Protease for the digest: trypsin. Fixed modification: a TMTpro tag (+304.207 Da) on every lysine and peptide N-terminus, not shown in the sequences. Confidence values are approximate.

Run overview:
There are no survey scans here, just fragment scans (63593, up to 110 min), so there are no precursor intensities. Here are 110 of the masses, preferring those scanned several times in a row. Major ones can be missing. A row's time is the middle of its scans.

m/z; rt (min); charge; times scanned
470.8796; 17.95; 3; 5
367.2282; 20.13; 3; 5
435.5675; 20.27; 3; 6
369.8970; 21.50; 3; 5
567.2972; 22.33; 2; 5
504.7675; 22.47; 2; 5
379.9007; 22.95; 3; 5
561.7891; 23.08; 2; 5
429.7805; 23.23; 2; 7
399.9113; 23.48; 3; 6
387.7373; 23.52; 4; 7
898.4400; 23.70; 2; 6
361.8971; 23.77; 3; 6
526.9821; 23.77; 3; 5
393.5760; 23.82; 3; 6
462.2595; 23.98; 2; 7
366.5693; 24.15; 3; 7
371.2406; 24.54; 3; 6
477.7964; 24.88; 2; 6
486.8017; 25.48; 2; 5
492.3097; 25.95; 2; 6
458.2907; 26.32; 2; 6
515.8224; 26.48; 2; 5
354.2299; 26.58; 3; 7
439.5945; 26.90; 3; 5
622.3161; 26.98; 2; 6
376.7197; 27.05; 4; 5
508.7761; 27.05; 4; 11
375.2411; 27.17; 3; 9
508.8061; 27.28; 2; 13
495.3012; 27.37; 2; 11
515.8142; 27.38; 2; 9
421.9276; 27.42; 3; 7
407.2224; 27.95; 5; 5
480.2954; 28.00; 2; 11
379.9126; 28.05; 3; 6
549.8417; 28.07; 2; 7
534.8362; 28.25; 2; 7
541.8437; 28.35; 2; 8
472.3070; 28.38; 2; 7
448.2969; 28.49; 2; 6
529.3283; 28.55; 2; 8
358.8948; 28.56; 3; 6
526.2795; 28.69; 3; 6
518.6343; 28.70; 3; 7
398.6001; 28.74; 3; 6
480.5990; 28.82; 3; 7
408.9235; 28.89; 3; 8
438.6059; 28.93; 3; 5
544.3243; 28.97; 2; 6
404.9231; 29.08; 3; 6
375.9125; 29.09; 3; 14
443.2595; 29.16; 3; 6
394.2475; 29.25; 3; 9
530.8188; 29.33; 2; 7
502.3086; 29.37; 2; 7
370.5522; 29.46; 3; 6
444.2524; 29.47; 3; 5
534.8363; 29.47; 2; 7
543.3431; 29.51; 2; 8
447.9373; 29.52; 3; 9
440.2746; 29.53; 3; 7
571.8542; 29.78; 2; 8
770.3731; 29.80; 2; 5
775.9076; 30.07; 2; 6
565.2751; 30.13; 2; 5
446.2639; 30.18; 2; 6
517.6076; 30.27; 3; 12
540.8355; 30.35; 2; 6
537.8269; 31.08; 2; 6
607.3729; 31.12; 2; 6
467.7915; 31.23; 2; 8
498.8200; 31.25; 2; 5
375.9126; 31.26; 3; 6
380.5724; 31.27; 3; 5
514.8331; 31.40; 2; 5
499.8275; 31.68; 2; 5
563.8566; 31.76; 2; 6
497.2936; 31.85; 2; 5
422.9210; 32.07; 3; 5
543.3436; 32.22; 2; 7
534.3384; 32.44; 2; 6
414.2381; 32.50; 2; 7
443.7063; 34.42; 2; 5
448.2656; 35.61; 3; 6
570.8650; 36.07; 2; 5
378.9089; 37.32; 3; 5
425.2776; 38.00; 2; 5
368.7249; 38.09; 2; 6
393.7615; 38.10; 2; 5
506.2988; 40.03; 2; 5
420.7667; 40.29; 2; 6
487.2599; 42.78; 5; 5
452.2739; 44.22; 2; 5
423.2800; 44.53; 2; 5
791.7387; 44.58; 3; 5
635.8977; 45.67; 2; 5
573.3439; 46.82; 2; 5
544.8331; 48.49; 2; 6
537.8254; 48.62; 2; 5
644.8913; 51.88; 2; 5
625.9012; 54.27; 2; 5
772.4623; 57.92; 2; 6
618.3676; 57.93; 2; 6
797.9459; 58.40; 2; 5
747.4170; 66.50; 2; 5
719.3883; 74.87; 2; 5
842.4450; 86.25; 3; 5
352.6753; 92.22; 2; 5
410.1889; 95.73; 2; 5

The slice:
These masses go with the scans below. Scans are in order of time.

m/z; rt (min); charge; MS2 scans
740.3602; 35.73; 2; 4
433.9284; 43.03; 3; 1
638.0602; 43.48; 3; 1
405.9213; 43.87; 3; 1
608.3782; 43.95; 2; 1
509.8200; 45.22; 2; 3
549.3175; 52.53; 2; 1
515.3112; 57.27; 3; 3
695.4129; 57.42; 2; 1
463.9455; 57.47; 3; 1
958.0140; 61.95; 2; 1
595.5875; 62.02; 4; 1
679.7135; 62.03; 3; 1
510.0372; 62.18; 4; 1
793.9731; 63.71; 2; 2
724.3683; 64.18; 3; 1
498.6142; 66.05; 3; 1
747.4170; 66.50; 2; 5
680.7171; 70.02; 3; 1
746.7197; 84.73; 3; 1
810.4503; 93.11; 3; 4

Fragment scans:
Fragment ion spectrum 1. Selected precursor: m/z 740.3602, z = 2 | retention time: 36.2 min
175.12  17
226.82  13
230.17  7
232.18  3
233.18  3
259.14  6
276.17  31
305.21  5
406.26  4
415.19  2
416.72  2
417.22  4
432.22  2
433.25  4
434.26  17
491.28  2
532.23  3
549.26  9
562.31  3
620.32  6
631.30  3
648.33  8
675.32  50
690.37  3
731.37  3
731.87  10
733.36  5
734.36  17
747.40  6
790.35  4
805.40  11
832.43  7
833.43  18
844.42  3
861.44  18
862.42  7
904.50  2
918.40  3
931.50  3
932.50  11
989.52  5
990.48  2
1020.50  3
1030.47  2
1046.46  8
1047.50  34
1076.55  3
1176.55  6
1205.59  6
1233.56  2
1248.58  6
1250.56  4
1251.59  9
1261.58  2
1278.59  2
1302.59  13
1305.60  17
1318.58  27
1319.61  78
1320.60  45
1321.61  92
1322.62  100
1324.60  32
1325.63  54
Best hit: EQQN[Deamidated]GWQER
Estimated confidence: 0.99
Next best: none close
Labelled peaks:
  175.12 y_1
  432.22 y_3
  675.32 y_5
  790.35 y_6
  918.40 y_7
  1046.46 y_8
  434.26 b_1
  562.31 b_2
  690.37 b_3
  805.40 b_4
  862.42 b_5
  1176.55 b_7
  1305.60 b_8
  415.19 y_3-NH3
  844.42 b_5-H2O
  406.26 a_1
  305.21 whole tag

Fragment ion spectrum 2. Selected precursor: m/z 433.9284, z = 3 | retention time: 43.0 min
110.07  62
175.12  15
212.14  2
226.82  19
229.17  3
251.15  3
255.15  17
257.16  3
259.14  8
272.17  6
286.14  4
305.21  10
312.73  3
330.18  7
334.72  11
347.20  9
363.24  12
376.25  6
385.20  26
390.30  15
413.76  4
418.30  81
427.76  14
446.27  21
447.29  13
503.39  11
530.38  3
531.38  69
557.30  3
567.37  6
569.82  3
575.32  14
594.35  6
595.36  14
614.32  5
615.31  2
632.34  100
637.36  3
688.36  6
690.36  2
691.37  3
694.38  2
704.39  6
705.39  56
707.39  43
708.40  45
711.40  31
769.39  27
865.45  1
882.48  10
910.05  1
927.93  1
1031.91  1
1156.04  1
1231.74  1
Best hit: LIHGQ[Deamidated]VATR
Estimated confidence: 0.99
Next best: none close
Labelled peaks:
  175.12 y_1
  347.20 y_3
  446.27 y_4
  575.32 y_5
  632.34 y_6
  769.39 y_7
  385.20 y_7^2+
  882.48 y_8
  418.30 b_1
  531.38 b_2
  334.72 b_3^2+
  363.24 b_4^2+
  427.76 b_5^2+
  259.14 y_2-NH3
  330.18 y_3-NH3
  557.30 y_5-H2O
  614.32 y_6-H2O
  615.31 y_6-NH3
  865.45 y_8-NH3
  390.30 a_1
  503.39 a_2
  251.15 internal IH
  286.14 internal GQ[Deamidated]V
  110.07 H immonium
  305.21 whole tag

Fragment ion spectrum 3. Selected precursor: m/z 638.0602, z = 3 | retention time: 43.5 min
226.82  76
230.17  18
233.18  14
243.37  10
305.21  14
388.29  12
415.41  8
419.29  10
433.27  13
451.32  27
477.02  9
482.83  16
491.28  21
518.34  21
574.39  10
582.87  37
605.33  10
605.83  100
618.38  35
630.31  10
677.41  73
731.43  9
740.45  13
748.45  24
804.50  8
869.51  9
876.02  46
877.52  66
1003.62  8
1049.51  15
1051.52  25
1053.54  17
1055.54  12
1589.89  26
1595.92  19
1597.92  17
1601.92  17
Best hit: QKVAEAPEK
Estimated confidence: 0.99
Next best: none close
Labelled peaks:
  451.32 y_1
  677.41 y_3
  748.45 y_4
  740.45 y_8^2+
  433.27 b_1
  482.83 b_3^2+
  518.34 b_4^2+
  582.87 b_5^2+
  618.38 b_6^2+
  731.43 b_8^2+
  305.21 whole tag

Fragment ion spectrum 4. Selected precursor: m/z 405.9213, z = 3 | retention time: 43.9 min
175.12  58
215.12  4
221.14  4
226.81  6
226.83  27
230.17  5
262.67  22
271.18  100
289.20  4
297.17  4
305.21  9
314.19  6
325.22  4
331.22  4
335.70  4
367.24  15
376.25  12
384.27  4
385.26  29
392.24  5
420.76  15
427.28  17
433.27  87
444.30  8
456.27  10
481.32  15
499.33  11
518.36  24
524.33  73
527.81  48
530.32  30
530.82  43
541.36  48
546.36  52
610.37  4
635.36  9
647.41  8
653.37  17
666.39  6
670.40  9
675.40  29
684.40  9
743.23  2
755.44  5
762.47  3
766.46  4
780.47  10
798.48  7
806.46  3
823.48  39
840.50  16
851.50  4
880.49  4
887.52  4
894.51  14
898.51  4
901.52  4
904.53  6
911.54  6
Best hit: AGLEPLRR
Estimated confidence: 0.99
Next best: none close
Labelled peaks:
  175.12 y_1
  331.22 y_2
  444.30 y_3
  541.36 y_4
  271.18 y_4^2+
  670.40 y_5
  335.70 y_5^2+
  392.24 y_6^2+
  840.50 y_7
  420.76 y_7^2+
  376.25 b_1
  433.27 b_2
  546.36 b_3
  675.40 b_4
  314.19 y_2-NH3
  427.28 y_3-NH3
  524.33 y_4-NH3
  262.67 y_4-NH3^2+
  653.37 y_5-NH3
  766.46 y_6-NH3
  823.48 y_7-NH3
  518.36 a_3
  647.41 a_4
  367.24 internal PLR
  305.21 whole tag

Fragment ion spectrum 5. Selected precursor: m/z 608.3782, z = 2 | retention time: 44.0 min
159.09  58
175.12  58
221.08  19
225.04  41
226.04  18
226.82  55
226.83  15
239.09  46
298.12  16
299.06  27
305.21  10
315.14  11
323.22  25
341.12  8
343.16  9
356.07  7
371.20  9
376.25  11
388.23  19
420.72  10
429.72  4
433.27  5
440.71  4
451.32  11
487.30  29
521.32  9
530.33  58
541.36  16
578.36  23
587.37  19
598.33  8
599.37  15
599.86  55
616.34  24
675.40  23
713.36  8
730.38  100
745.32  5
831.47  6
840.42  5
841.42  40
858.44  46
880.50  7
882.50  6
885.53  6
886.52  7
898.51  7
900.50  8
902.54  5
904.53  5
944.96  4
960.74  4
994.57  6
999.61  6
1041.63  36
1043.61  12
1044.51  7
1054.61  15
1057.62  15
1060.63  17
Same neutral mass as scan 4, at another charge and at about the same time. Shared peaks include scan 4's b_1, b_2, b_4, y_1 and y_4.
Best hit: AGLEPLRR
Estimated confidence: 0.90
Next best: none close
Labelled peaks:
  175.12 y_1
  541.36 y_4
  376.25 b_1
  433.27 b_2
  675.40 b_4
  885.53 b_6
  1041.63 b_7
  521.32 b_7^2+
  599.37 precursor-H2O^2+
  599.86 precursor-NH3^2+
  305.21 whole tag

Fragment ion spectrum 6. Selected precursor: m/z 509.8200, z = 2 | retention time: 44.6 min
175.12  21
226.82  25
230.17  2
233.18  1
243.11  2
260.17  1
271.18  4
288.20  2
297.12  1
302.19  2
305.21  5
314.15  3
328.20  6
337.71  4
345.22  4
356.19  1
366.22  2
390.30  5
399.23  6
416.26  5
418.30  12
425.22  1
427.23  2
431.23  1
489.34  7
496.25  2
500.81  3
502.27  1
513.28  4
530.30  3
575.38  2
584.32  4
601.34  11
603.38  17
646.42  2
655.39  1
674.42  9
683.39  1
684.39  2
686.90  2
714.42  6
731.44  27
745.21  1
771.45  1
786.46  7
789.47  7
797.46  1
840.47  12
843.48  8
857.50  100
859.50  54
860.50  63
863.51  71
Best hit: IANAGIR
Estimated confidence: 0.95
Next best: none close
Labelled peaks:
  175.12 y_1
  288.20 y_2
  345.22 y_3
  416.26 y_4
  530.30 y_5
  601.34 y_6
  418.30 b_1
  489.34 b_2
  603.38 b_3
  674.42 b_4
  731.44 b_5
  271.18 y_2-NH3
  328.20 y_3-NH3
  399.23 y_4-NH3
  513.28 y_5-NH3
  584.32 y_6-NH3
  714.42 b_5-NH3
  390.30 a_1
  575.38 a_3
  646.42 a_4
  500.81 precursor-H2O^2+
  243.11 internal NAG
  314.15 internal ANAG
  356.19 internal NAGI
  305.21 whole tag

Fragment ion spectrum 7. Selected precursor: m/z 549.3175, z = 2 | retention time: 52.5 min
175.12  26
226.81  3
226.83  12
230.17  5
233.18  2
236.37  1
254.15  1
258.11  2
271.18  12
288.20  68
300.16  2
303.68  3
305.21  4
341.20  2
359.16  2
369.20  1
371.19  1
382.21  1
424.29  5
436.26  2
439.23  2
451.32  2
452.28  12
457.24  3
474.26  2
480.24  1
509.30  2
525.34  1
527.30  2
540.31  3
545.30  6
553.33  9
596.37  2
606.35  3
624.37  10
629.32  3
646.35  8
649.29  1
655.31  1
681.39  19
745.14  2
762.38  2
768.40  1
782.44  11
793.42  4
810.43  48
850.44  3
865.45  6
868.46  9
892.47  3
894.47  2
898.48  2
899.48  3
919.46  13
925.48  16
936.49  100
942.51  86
Best hit: FTAGEIR
Estimated confidence: 0.99
Next best: none close
Labelled peaks:
  175.12 y_1
  288.20 y_2
  474.26 y_4
  545.30 y_5
  646.35 y_6
  452.28 b_1
  553.33 b_2
  624.37 b_3
  681.39 b_4
  810.43 b_5
  271.18 y_2-NH3
  457.24 y_4-NH3
  629.32 y_6-NH3
  606.35 b_3-H2O
  424.29 a_1
  525.34 a_2
  596.37 a_3
  782.44 a_5
  540.31 precursor-H2O^2+
  258.11 internal AGE
  300.16 internal GEI
  359.16 internal TAGE
  371.19 internal AGEI
  305.21 whole tag

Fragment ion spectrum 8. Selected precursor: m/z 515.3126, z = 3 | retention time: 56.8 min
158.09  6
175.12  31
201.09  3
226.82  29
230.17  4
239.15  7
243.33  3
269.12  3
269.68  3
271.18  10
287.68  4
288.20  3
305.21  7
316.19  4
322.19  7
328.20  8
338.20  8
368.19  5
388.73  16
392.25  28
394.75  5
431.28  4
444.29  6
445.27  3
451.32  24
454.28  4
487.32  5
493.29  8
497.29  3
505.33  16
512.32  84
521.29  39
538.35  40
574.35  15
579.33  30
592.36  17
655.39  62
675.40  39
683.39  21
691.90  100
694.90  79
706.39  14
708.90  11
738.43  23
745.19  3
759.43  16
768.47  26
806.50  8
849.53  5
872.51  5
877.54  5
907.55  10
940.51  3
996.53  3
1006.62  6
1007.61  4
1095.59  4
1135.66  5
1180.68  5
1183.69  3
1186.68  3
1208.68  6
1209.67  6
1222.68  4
Best hit: SEVRLPNGVLR
Estimated confidence: 0.99
Next best: none close
Labelled peaks:
  175.12 y_1
  288.20 y_2
  444.29 y_4
  655.39 y_6
  328.20 y_6^2+
  768.47 y_7
  512.32 y_9^2+
  392.25 b_1
  521.29 b_2
  388.73 b_4^2+
  445.27 b_5^2+
  579.33 b_8^2+
  158.09 y_1-NH3
  271.18 y_2-NH3
  907.55 y_8-NH3
  454.28 y_8-NH3^2+
  1006.62 y_9-NH3
  1135.66 y_10-NH3
  759.43 b_4-NH3
  872.51 b_5-NH3
  493.29 a_2
  592.36 a_3
  269.12 internal PNG
  368.19 internal PNGV
  305.21 whole tag

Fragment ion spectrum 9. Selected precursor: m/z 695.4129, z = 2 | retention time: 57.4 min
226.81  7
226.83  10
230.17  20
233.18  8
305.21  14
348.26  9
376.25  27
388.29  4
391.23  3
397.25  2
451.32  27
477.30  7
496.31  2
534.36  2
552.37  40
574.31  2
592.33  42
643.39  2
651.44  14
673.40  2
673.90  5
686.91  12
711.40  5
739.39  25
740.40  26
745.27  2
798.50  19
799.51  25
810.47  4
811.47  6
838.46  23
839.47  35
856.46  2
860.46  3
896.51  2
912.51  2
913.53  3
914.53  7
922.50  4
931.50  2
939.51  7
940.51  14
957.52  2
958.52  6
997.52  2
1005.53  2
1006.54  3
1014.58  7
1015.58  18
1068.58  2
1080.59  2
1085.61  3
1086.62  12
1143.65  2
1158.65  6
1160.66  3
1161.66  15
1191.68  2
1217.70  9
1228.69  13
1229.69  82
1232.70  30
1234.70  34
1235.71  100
Best hit: ATDFVTK
Estimated confidence: 0.99
Next best: none close
Labelled peaks:
  451.32 y_1
  552.37 y_2
  651.44 y_3
  798.50 y_4
  913.53 y_5
  1014.58 y_6
  376.25 b_1
  477.30 b_2
  592.33 b_3
  739.39 b_4
  838.46 b_5
  939.51 b_6
  534.36 y_2-H2O
  896.51 y_5-NH3
  574.31 b_3-H2O
  348.26 a_1
  711.40 a_4
  810.47 a_5
  305.21 whole tag

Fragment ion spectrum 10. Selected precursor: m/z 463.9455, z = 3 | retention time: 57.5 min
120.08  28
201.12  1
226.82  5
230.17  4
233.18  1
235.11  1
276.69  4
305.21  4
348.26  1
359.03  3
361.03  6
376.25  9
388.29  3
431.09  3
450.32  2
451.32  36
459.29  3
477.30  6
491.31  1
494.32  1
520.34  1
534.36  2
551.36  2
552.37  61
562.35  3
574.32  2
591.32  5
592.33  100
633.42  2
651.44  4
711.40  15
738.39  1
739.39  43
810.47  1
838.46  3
The same neutral mass as scan 9, in a different charge state and at about the same time. Shared peaks include scan 9's b_1, b_2, b_3, b_4, b_5, y_1, y_2 and y_3.
Best hit: ATDFVTK
Estimated confidence: 0.99
Next best: none close
Labelled peaks:
  451.32 y_1
  552.37 y_2
  276.69 y_2^2+
  651.44 y_3
  376.25 b_1
  477.30 b_2
  592.33 b_3
  739.39 b_4
  838.46 b_5
  534.36 y_2-H2O
  633.42 y_3-H2O
  459.29 b_2-H2O
  574.32 b_3-H2O
  348.26 a_1
  711.40 a_4
  810.47 a_5
  201.12 internal VT
  120.08 F immonium
  305.21 whole tag

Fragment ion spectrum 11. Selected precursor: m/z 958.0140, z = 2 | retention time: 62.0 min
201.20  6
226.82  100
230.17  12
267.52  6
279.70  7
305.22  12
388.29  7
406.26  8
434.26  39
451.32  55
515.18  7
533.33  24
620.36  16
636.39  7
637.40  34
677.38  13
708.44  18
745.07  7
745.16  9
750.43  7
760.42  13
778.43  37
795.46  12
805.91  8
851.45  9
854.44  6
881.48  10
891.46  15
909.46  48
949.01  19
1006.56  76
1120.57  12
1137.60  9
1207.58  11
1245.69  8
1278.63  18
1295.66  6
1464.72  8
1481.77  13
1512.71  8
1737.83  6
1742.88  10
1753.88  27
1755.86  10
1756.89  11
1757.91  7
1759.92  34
Best hit: EVSGTMPNSAWK
Estimated confidence: 0.99
Next best: none close
Labelled peaks:
  451.32 y_1
  637.40 y_2
  708.44 y_3
  795.46 y_4
  1006.56 y_6
  1137.60 y_7
  1295.66 y_9
  1481.77 y_11
  434.26 b_1
  533.33 b_2
  620.36 b_3
  677.38 b_4
  778.43 b_5
  909.46 b_6
  1120.57 b_8
  1207.58 b_9
  1278.63 b_10
  1464.72 b_11
  760.42 b_5-H2O
  891.46 b_6-H2O
  406.26 a_1
  750.43 a_5
  881.48 a_6
  949.01 precursor-H2O^2+
  305.22 whole tag

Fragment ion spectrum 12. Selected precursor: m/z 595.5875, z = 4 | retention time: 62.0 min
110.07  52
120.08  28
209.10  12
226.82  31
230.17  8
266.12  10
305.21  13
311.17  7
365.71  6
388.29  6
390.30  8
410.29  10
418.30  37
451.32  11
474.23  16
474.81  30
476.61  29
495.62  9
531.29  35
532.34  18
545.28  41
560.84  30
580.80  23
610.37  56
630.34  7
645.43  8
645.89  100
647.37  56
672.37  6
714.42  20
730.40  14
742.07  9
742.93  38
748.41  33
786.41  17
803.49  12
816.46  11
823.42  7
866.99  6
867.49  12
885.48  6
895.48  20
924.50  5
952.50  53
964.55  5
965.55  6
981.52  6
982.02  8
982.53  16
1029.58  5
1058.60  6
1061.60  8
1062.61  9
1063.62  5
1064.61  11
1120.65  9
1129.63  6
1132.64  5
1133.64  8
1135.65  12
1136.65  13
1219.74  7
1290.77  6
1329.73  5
Best hit: INDTFGHAVGDEVIKR
Estimated confidence: 0.99
Next best: none close
Labelled peaks:
  410.29 y_4^2+
  474.81 y_5^2+
  1120.65 y_7
  560.84 y_7^2+
  1219.74 y_8
  610.37 y_8^2+
  1290.77 y_9
  645.89 y_9^2+
  714.42 y_10^2+
  476.61 y_10^3+
  742.93 y_11^2+
  495.62 y_11^3+
  816.46 y_12^2+
  866.99 y_13^2+
  924.50 y_14^2+
  981.52 y_15^2+
  418.30 b_1
  532.34 b_2
  647.37 b_3
  748.41 b_4
  895.48 b_5
  952.50 b_6
  545.28 b_7^2+
  580.80 b_8^2+
  630.34 b_9^2+
  730.40 b_4-H2O
  390.30 a_1
  867.49 a_5
  209.10 internal HA
  266.12 internal GHA
  110.07 H immonium
  120.08 F immonium
  305.21 whole tag
  982.02 y_15^2+ isotope
Likely co-fragmented peptide: IVQGTPVNVVPSDR, 3+, precursor 595.68. Ions: y_4 474.23, b_3 645.43, y_6 672.37, y_7 786.41, b_5 803.49, y_8 885.48, y_9 982.53

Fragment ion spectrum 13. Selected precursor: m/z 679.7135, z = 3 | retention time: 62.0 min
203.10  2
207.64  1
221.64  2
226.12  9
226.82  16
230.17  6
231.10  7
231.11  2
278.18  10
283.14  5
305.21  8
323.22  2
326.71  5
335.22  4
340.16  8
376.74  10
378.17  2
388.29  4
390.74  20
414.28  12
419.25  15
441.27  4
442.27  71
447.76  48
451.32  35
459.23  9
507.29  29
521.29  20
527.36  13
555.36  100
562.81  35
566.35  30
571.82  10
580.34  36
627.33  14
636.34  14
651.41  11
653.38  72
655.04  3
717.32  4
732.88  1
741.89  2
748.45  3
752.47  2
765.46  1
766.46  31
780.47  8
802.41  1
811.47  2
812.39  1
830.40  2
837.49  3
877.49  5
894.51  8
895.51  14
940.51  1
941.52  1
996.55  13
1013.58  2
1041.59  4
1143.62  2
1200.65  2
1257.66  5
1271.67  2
Best hit: HLPQGGFTELSDK
Estimated confidence: 0.99
Next best: none close
Labelled peaks:
  451.32 y_1
  566.35 y_2
  653.38 y_3
  766.46 y_4
  895.51 y_5
  996.55 y_6
  1143.62 y_7
  1200.65 y_8
  1257.66 y_9
  741.89 y_11^2+
  442.27 b_1
  221.64 b_1^2+
  555.36 b_2
  278.18 b_2^2+
  326.71 b_3^2+
  780.47 b_4
  390.74 b_4^2+
  837.49 b_5
  419.25 b_5^2+
  894.51 b_6
  447.76 b_6^2+
  1041.59 b_7
  521.29 b_7^2+
  571.82 b_8^2+
  1271.67 b_9
  636.34 b_9^2+
  748.45 y_4-H2O
  732.88 y_11-H2O^2+
  877.49 b_6-NH3
  562.81 b_8-H2O^2+
  627.33 b_9-H2O^2+
  414.28 a_1
  527.36 a_2
  752.47 a_4
  1013.58 a_7
  203.10 internal TE-CO
  226.12 internal PQ
  231.10 internal TE
  283.14 internal PQG
  340.16 internal PQGG
  378.17 internal FTE
  305.21 whole tag

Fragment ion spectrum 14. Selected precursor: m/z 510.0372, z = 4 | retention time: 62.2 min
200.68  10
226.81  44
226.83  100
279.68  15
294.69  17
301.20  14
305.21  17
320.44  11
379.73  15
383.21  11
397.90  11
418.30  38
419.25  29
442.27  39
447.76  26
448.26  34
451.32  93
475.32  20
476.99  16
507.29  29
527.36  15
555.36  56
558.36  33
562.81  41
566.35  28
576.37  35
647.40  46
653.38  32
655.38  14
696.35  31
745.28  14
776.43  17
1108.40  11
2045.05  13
The same neutral mass as scan 13, in a different charge state and at about the same time. The peaks in common include that scan's b_1, b_2, b_5^2+, b_6^2+, y_1, y_2 and y_3.
Best hit: HLPQGGFTELSDK
Estimated confidence: 0.99
Next best: none close
Labelled peaks:
  451.32 y_1
  566.35 y_2
  653.38 y_3
  448.26 y_5^2+
  442.27 b_1
  555.36 b_2
  419.25 b_5^2+
  447.76 b_6^2+
  562.81 b_8-H2O^2+
  527.36 a_2
  305.21 whole tag

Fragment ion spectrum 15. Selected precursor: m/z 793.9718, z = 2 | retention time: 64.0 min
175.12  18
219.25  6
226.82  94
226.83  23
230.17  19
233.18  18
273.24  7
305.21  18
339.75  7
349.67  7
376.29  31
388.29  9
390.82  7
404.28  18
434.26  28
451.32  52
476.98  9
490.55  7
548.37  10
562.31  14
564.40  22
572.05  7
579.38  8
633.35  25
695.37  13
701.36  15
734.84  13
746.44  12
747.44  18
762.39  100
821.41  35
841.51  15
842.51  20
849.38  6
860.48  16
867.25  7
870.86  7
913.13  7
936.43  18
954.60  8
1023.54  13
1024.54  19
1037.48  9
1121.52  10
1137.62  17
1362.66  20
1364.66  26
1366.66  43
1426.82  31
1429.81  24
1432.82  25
Best hit: EQAINYLK
Estimated confidence: 0.99
Next best: none close
Labelled peaks:
  451.32 y_1
  564.40 y_2
  841.51 y_4
  954.60 y_5
  434.26 b_1
  562.31 b_2
  633.35 b_3
  746.44 b_4
  860.48 b_5
  1023.54 b_6
  305.21 whole tag

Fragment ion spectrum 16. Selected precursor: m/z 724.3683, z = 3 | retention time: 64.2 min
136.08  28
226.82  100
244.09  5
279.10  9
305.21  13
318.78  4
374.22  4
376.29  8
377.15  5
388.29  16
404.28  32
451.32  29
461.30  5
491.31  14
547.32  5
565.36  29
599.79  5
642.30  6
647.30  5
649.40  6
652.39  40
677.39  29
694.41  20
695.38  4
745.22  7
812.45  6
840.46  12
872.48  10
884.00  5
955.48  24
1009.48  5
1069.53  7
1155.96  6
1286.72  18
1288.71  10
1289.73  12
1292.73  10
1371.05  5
Best hit: VSWYDNETGYSNK
Estimated confidence: 0.99
Next best: none close
Labelled peaks:
  451.32 y_1
  565.36 y_2
  652.39 y_3
  872.48 y_5
  404.28 b_1
  491.31 b_2
  677.39 b_3
  840.46 b_4
  955.48 b_5
  1069.53 b_6
  376.29 a_1
  649.40 a_3
  244.09 internal NE
  279.10 internal YD
  136.08 Y immonium
  305.21 whole tag

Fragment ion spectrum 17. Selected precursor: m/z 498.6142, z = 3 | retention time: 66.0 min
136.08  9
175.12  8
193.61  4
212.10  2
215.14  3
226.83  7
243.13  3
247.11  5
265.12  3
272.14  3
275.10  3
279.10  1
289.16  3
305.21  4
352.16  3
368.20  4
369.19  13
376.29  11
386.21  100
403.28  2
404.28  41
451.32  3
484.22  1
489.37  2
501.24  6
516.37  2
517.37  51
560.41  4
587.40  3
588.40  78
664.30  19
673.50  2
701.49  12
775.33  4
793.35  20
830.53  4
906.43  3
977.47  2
Best hit: VIAIEYDPNR
Estimated confidence: 0.99
Next best: none close
Labelled peaks:
  175.12 y_1
  289.16 y_2
  386.21 y_3
  193.61 y_3^2+
  501.24 y_4
  664.30 y_5
  793.35 y_6
  906.43 y_7
  977.47 y_8
  404.28 b_1
  517.37 b_2
  588.40 b_3
  701.49 b_4
  830.53 b_5
  272.14 y_2-NH3
  368.20 y_3-H2O
  369.19 y_3-NH3
  484.22 y_4-NH3
  775.33 y_6-H2O
  376.29 a_1
  489.37 a_2
  560.41 a_3
  673.50 a_4
  212.10 internal PN
  215.14 internal IE-CO
  243.13 internal IE
  279.10 internal YD
  136.08 Y immonium
  305.21 whole tag

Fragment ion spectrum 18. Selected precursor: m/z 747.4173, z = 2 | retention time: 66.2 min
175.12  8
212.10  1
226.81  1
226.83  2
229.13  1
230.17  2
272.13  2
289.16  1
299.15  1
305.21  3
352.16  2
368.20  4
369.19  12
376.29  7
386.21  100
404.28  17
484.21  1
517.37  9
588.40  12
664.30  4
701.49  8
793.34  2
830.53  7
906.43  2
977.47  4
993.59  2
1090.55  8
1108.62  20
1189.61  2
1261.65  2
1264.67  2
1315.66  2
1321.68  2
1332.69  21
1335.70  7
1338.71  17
Same neutral mass as scan 17, at another charge and at about the same time. Recurring here: that scan's b_5, y_1, y_2, y_3, y_5, y_6, y_7 and y_8.
Best hit: VIAIEYDPNR
Estimated confidence: 0.99
Next best: none close
Labelled peaks:
  175.12 y_1
  289.16 y_2
  386.21 y_3
  664.30 y_5
  793.34 y_6
  906.43 y_7
  977.47 y_8
  1090.55 y_9
  404.28 b_1
  517.37 b_2
  588.40 b_3
  701.49 b_4
  830.53 b_5
  993.59 b_6
  1108.62 b_7
  272.13 y_2-NH3
  368.20 y_3-H2O
  369.19 y_3-NH3
  484.21 y_4-NH3
  376.29 a_1
  212.10 internal PN
  305.21 whole tag

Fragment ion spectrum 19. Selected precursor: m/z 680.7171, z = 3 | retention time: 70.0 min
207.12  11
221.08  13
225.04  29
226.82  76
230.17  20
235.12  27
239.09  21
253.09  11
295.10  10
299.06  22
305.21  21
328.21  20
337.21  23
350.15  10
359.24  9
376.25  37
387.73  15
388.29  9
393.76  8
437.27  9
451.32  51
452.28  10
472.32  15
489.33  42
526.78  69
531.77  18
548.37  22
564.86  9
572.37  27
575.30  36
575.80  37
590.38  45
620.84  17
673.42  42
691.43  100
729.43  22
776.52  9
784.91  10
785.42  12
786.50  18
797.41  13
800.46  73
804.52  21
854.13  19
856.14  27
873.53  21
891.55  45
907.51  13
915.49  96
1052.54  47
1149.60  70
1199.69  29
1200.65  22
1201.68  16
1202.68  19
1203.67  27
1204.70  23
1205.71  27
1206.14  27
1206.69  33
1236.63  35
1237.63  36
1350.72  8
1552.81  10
Best hit: ALTTISPHDAQELIAR
Estimated confidence: 0.99
Next best: none close
Labelled peaks:
  359.24 y_3
  472.32 y_4
  729.43 y_6
  800.46 y_7
  915.49 y_8
  1052.54 y_9
  526.78 y_9^2+
  1149.60 y_10
  575.30 y_10^2+
  1236.63 y_11
  376.25 b_1
  489.33 b_2
  590.38 b_3
  691.43 b_4
  804.52 b_5
  891.55 b_6
  620.84 b_9^2+
  784.91 b_12^2+
  572.37 b_3-H2O
  673.42 b_4-H2O
  786.50 b_5-H2O
  873.53 b_6-H2O
  776.52 a_5
  207.12 internal PH-CO
  235.12 internal PH
  253.09 internal HD
  350.15 internal PHD
  305.21 whole tag
  575.80 y_10^2+ isotope
  785.42 b_12^2+ isotope
  1237.63 y_11 isotope

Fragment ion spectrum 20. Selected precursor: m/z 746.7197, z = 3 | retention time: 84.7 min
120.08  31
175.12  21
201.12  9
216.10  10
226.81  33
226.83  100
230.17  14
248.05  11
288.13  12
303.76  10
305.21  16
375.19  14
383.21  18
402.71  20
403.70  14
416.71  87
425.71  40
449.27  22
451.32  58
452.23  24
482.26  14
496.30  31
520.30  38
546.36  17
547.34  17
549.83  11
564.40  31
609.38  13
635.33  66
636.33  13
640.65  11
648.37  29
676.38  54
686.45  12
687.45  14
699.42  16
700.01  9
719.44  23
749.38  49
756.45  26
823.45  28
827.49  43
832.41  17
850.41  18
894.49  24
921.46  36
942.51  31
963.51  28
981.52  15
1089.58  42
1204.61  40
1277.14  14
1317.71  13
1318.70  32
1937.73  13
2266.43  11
Best hit: SGADNTALDFDAFLLAHR
Estimated confidence: 0.99
Next best: none close
Labelled peaks:
  175.12 y_1
  383.21 y_3
  496.30 y_4
  609.38 y_5
  756.45 y_6
  827.49 y_7
  942.51 y_8
  1089.58 y_9
  1204.61 y_10
  1317.71 y_11
  449.27 b_2
  520.30 b_3
  635.33 b_4
  749.38 b_5
  850.41 b_6
  921.46 b_7
  832.41 b_6-H2O
  120.08 F immonium
  305.21 whole tag

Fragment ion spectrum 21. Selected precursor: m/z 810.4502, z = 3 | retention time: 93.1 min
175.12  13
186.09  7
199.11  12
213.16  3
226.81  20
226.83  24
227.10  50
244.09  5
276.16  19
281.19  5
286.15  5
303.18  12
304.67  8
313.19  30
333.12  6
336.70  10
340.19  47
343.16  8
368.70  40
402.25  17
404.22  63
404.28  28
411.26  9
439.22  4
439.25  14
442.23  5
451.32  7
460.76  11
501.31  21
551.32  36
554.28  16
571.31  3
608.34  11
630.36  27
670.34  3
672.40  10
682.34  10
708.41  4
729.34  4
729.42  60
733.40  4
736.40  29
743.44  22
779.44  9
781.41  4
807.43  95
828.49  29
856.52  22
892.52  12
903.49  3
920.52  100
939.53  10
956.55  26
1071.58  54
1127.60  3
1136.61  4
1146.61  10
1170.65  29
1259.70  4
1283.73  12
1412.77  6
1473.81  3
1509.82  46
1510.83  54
Best hit: VM[Oxidation]GQALPELVDQVVEVVQR
Estimated confidence: 0.99
Next best: none close
Labelled peaks:
  175.12 y_1
  303.18 y_2
  402.25 y_3
  501.31 y_4
  630.36 y_5
  729.42 y_6
  828.49 y_7
  956.55 y_8
  1071.58 y_9
  1170.65 y_10
  1283.73 y_11
  1412.77 y_12
  1509.82 y_13
  404.28 b_1
  551.32 b_2
  608.34 b_3
  736.40 b_4
  807.43 b_5
  920.52 b_6
  1146.61 b_8
  1259.70 b_9
  286.15 y_2-NH3
  939.53 y_8-NH3
  672.40 b_4-CH4SO
  743.44 b_5-CH4SO
  856.52 b_6-CH4SO
  903.49 b_6-NH3
  708.41 a_4
  779.44 a_5
  892.52 a_6
  186.09 internal GQ
  199.11 internal PE-CO
  213.16 internal LV
  227.10 internal PE
  244.09 internal DQ
  313.19 internal QAL
  333.12 internal M[Oxidation]GQ
  340.19 internal LPE
  343.16 internal VDQ
  439.25 internal PELV
  442.23 internal VDQV
  554.28 internal PELVD
  682.34 internal PELVDQ
  1510.83 y_13 isotope

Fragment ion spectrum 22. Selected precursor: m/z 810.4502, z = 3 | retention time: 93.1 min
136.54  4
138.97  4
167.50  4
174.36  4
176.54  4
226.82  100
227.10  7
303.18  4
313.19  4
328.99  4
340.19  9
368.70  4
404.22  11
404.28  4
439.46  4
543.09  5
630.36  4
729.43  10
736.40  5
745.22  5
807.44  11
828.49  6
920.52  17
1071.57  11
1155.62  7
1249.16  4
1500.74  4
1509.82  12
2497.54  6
The same precursor as scan 21 and at about the same time. The peaks in common include scan 21's b_5, b_6, y_2, y_5, y_6, y_7, y_9 and y_13.
Best hit: VM[Oxidation]GQALPELVDQVVEVVQR
Estimated confidence: 0.99
Next best: none close
Labelled peaks:
  303.18 y_2
  630.36 y_5
  729.43 y_6
  828.49 y_7
  1071.57 y_9
  1509.82 y_13
  404.28 b_1
  736.40 b_4
  807.44 b_5
  920.52 b_6
  313.19 internal QAL
  340.19 internal LPE

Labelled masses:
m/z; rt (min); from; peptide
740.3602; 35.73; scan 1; EQQN[Deamidated]GWQER
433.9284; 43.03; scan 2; LIHGQ[Deamidated]VATR
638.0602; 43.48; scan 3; QKVAEAPEK
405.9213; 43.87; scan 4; AGLEPLRR
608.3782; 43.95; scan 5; AGLEPLRR
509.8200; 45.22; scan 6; IANAGIR
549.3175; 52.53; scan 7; FTAGEIR
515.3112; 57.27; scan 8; SEVRLPNGVLR
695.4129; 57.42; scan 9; ATDFVTK
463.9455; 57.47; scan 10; ATDFVTK
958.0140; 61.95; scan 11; EVSGTMPNSAWK
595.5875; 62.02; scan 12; INDTFGHAVGDEVIKR
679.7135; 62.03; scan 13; HLPQGGFTELSDK
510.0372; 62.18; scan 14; HLPQGGFTELSDK
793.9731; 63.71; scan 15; EQAINYLK
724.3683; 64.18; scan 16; VSWYDNETGYSNK
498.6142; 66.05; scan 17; VIAIEYDPNR
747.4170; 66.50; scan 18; VIAIEYDPNR
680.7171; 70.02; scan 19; ALTTISPHDAQELIAR
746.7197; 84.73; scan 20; SGADNTALDFDAFLLAHR
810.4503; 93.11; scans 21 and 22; VM[Oxidation]GQALPELVDQVVEVVQR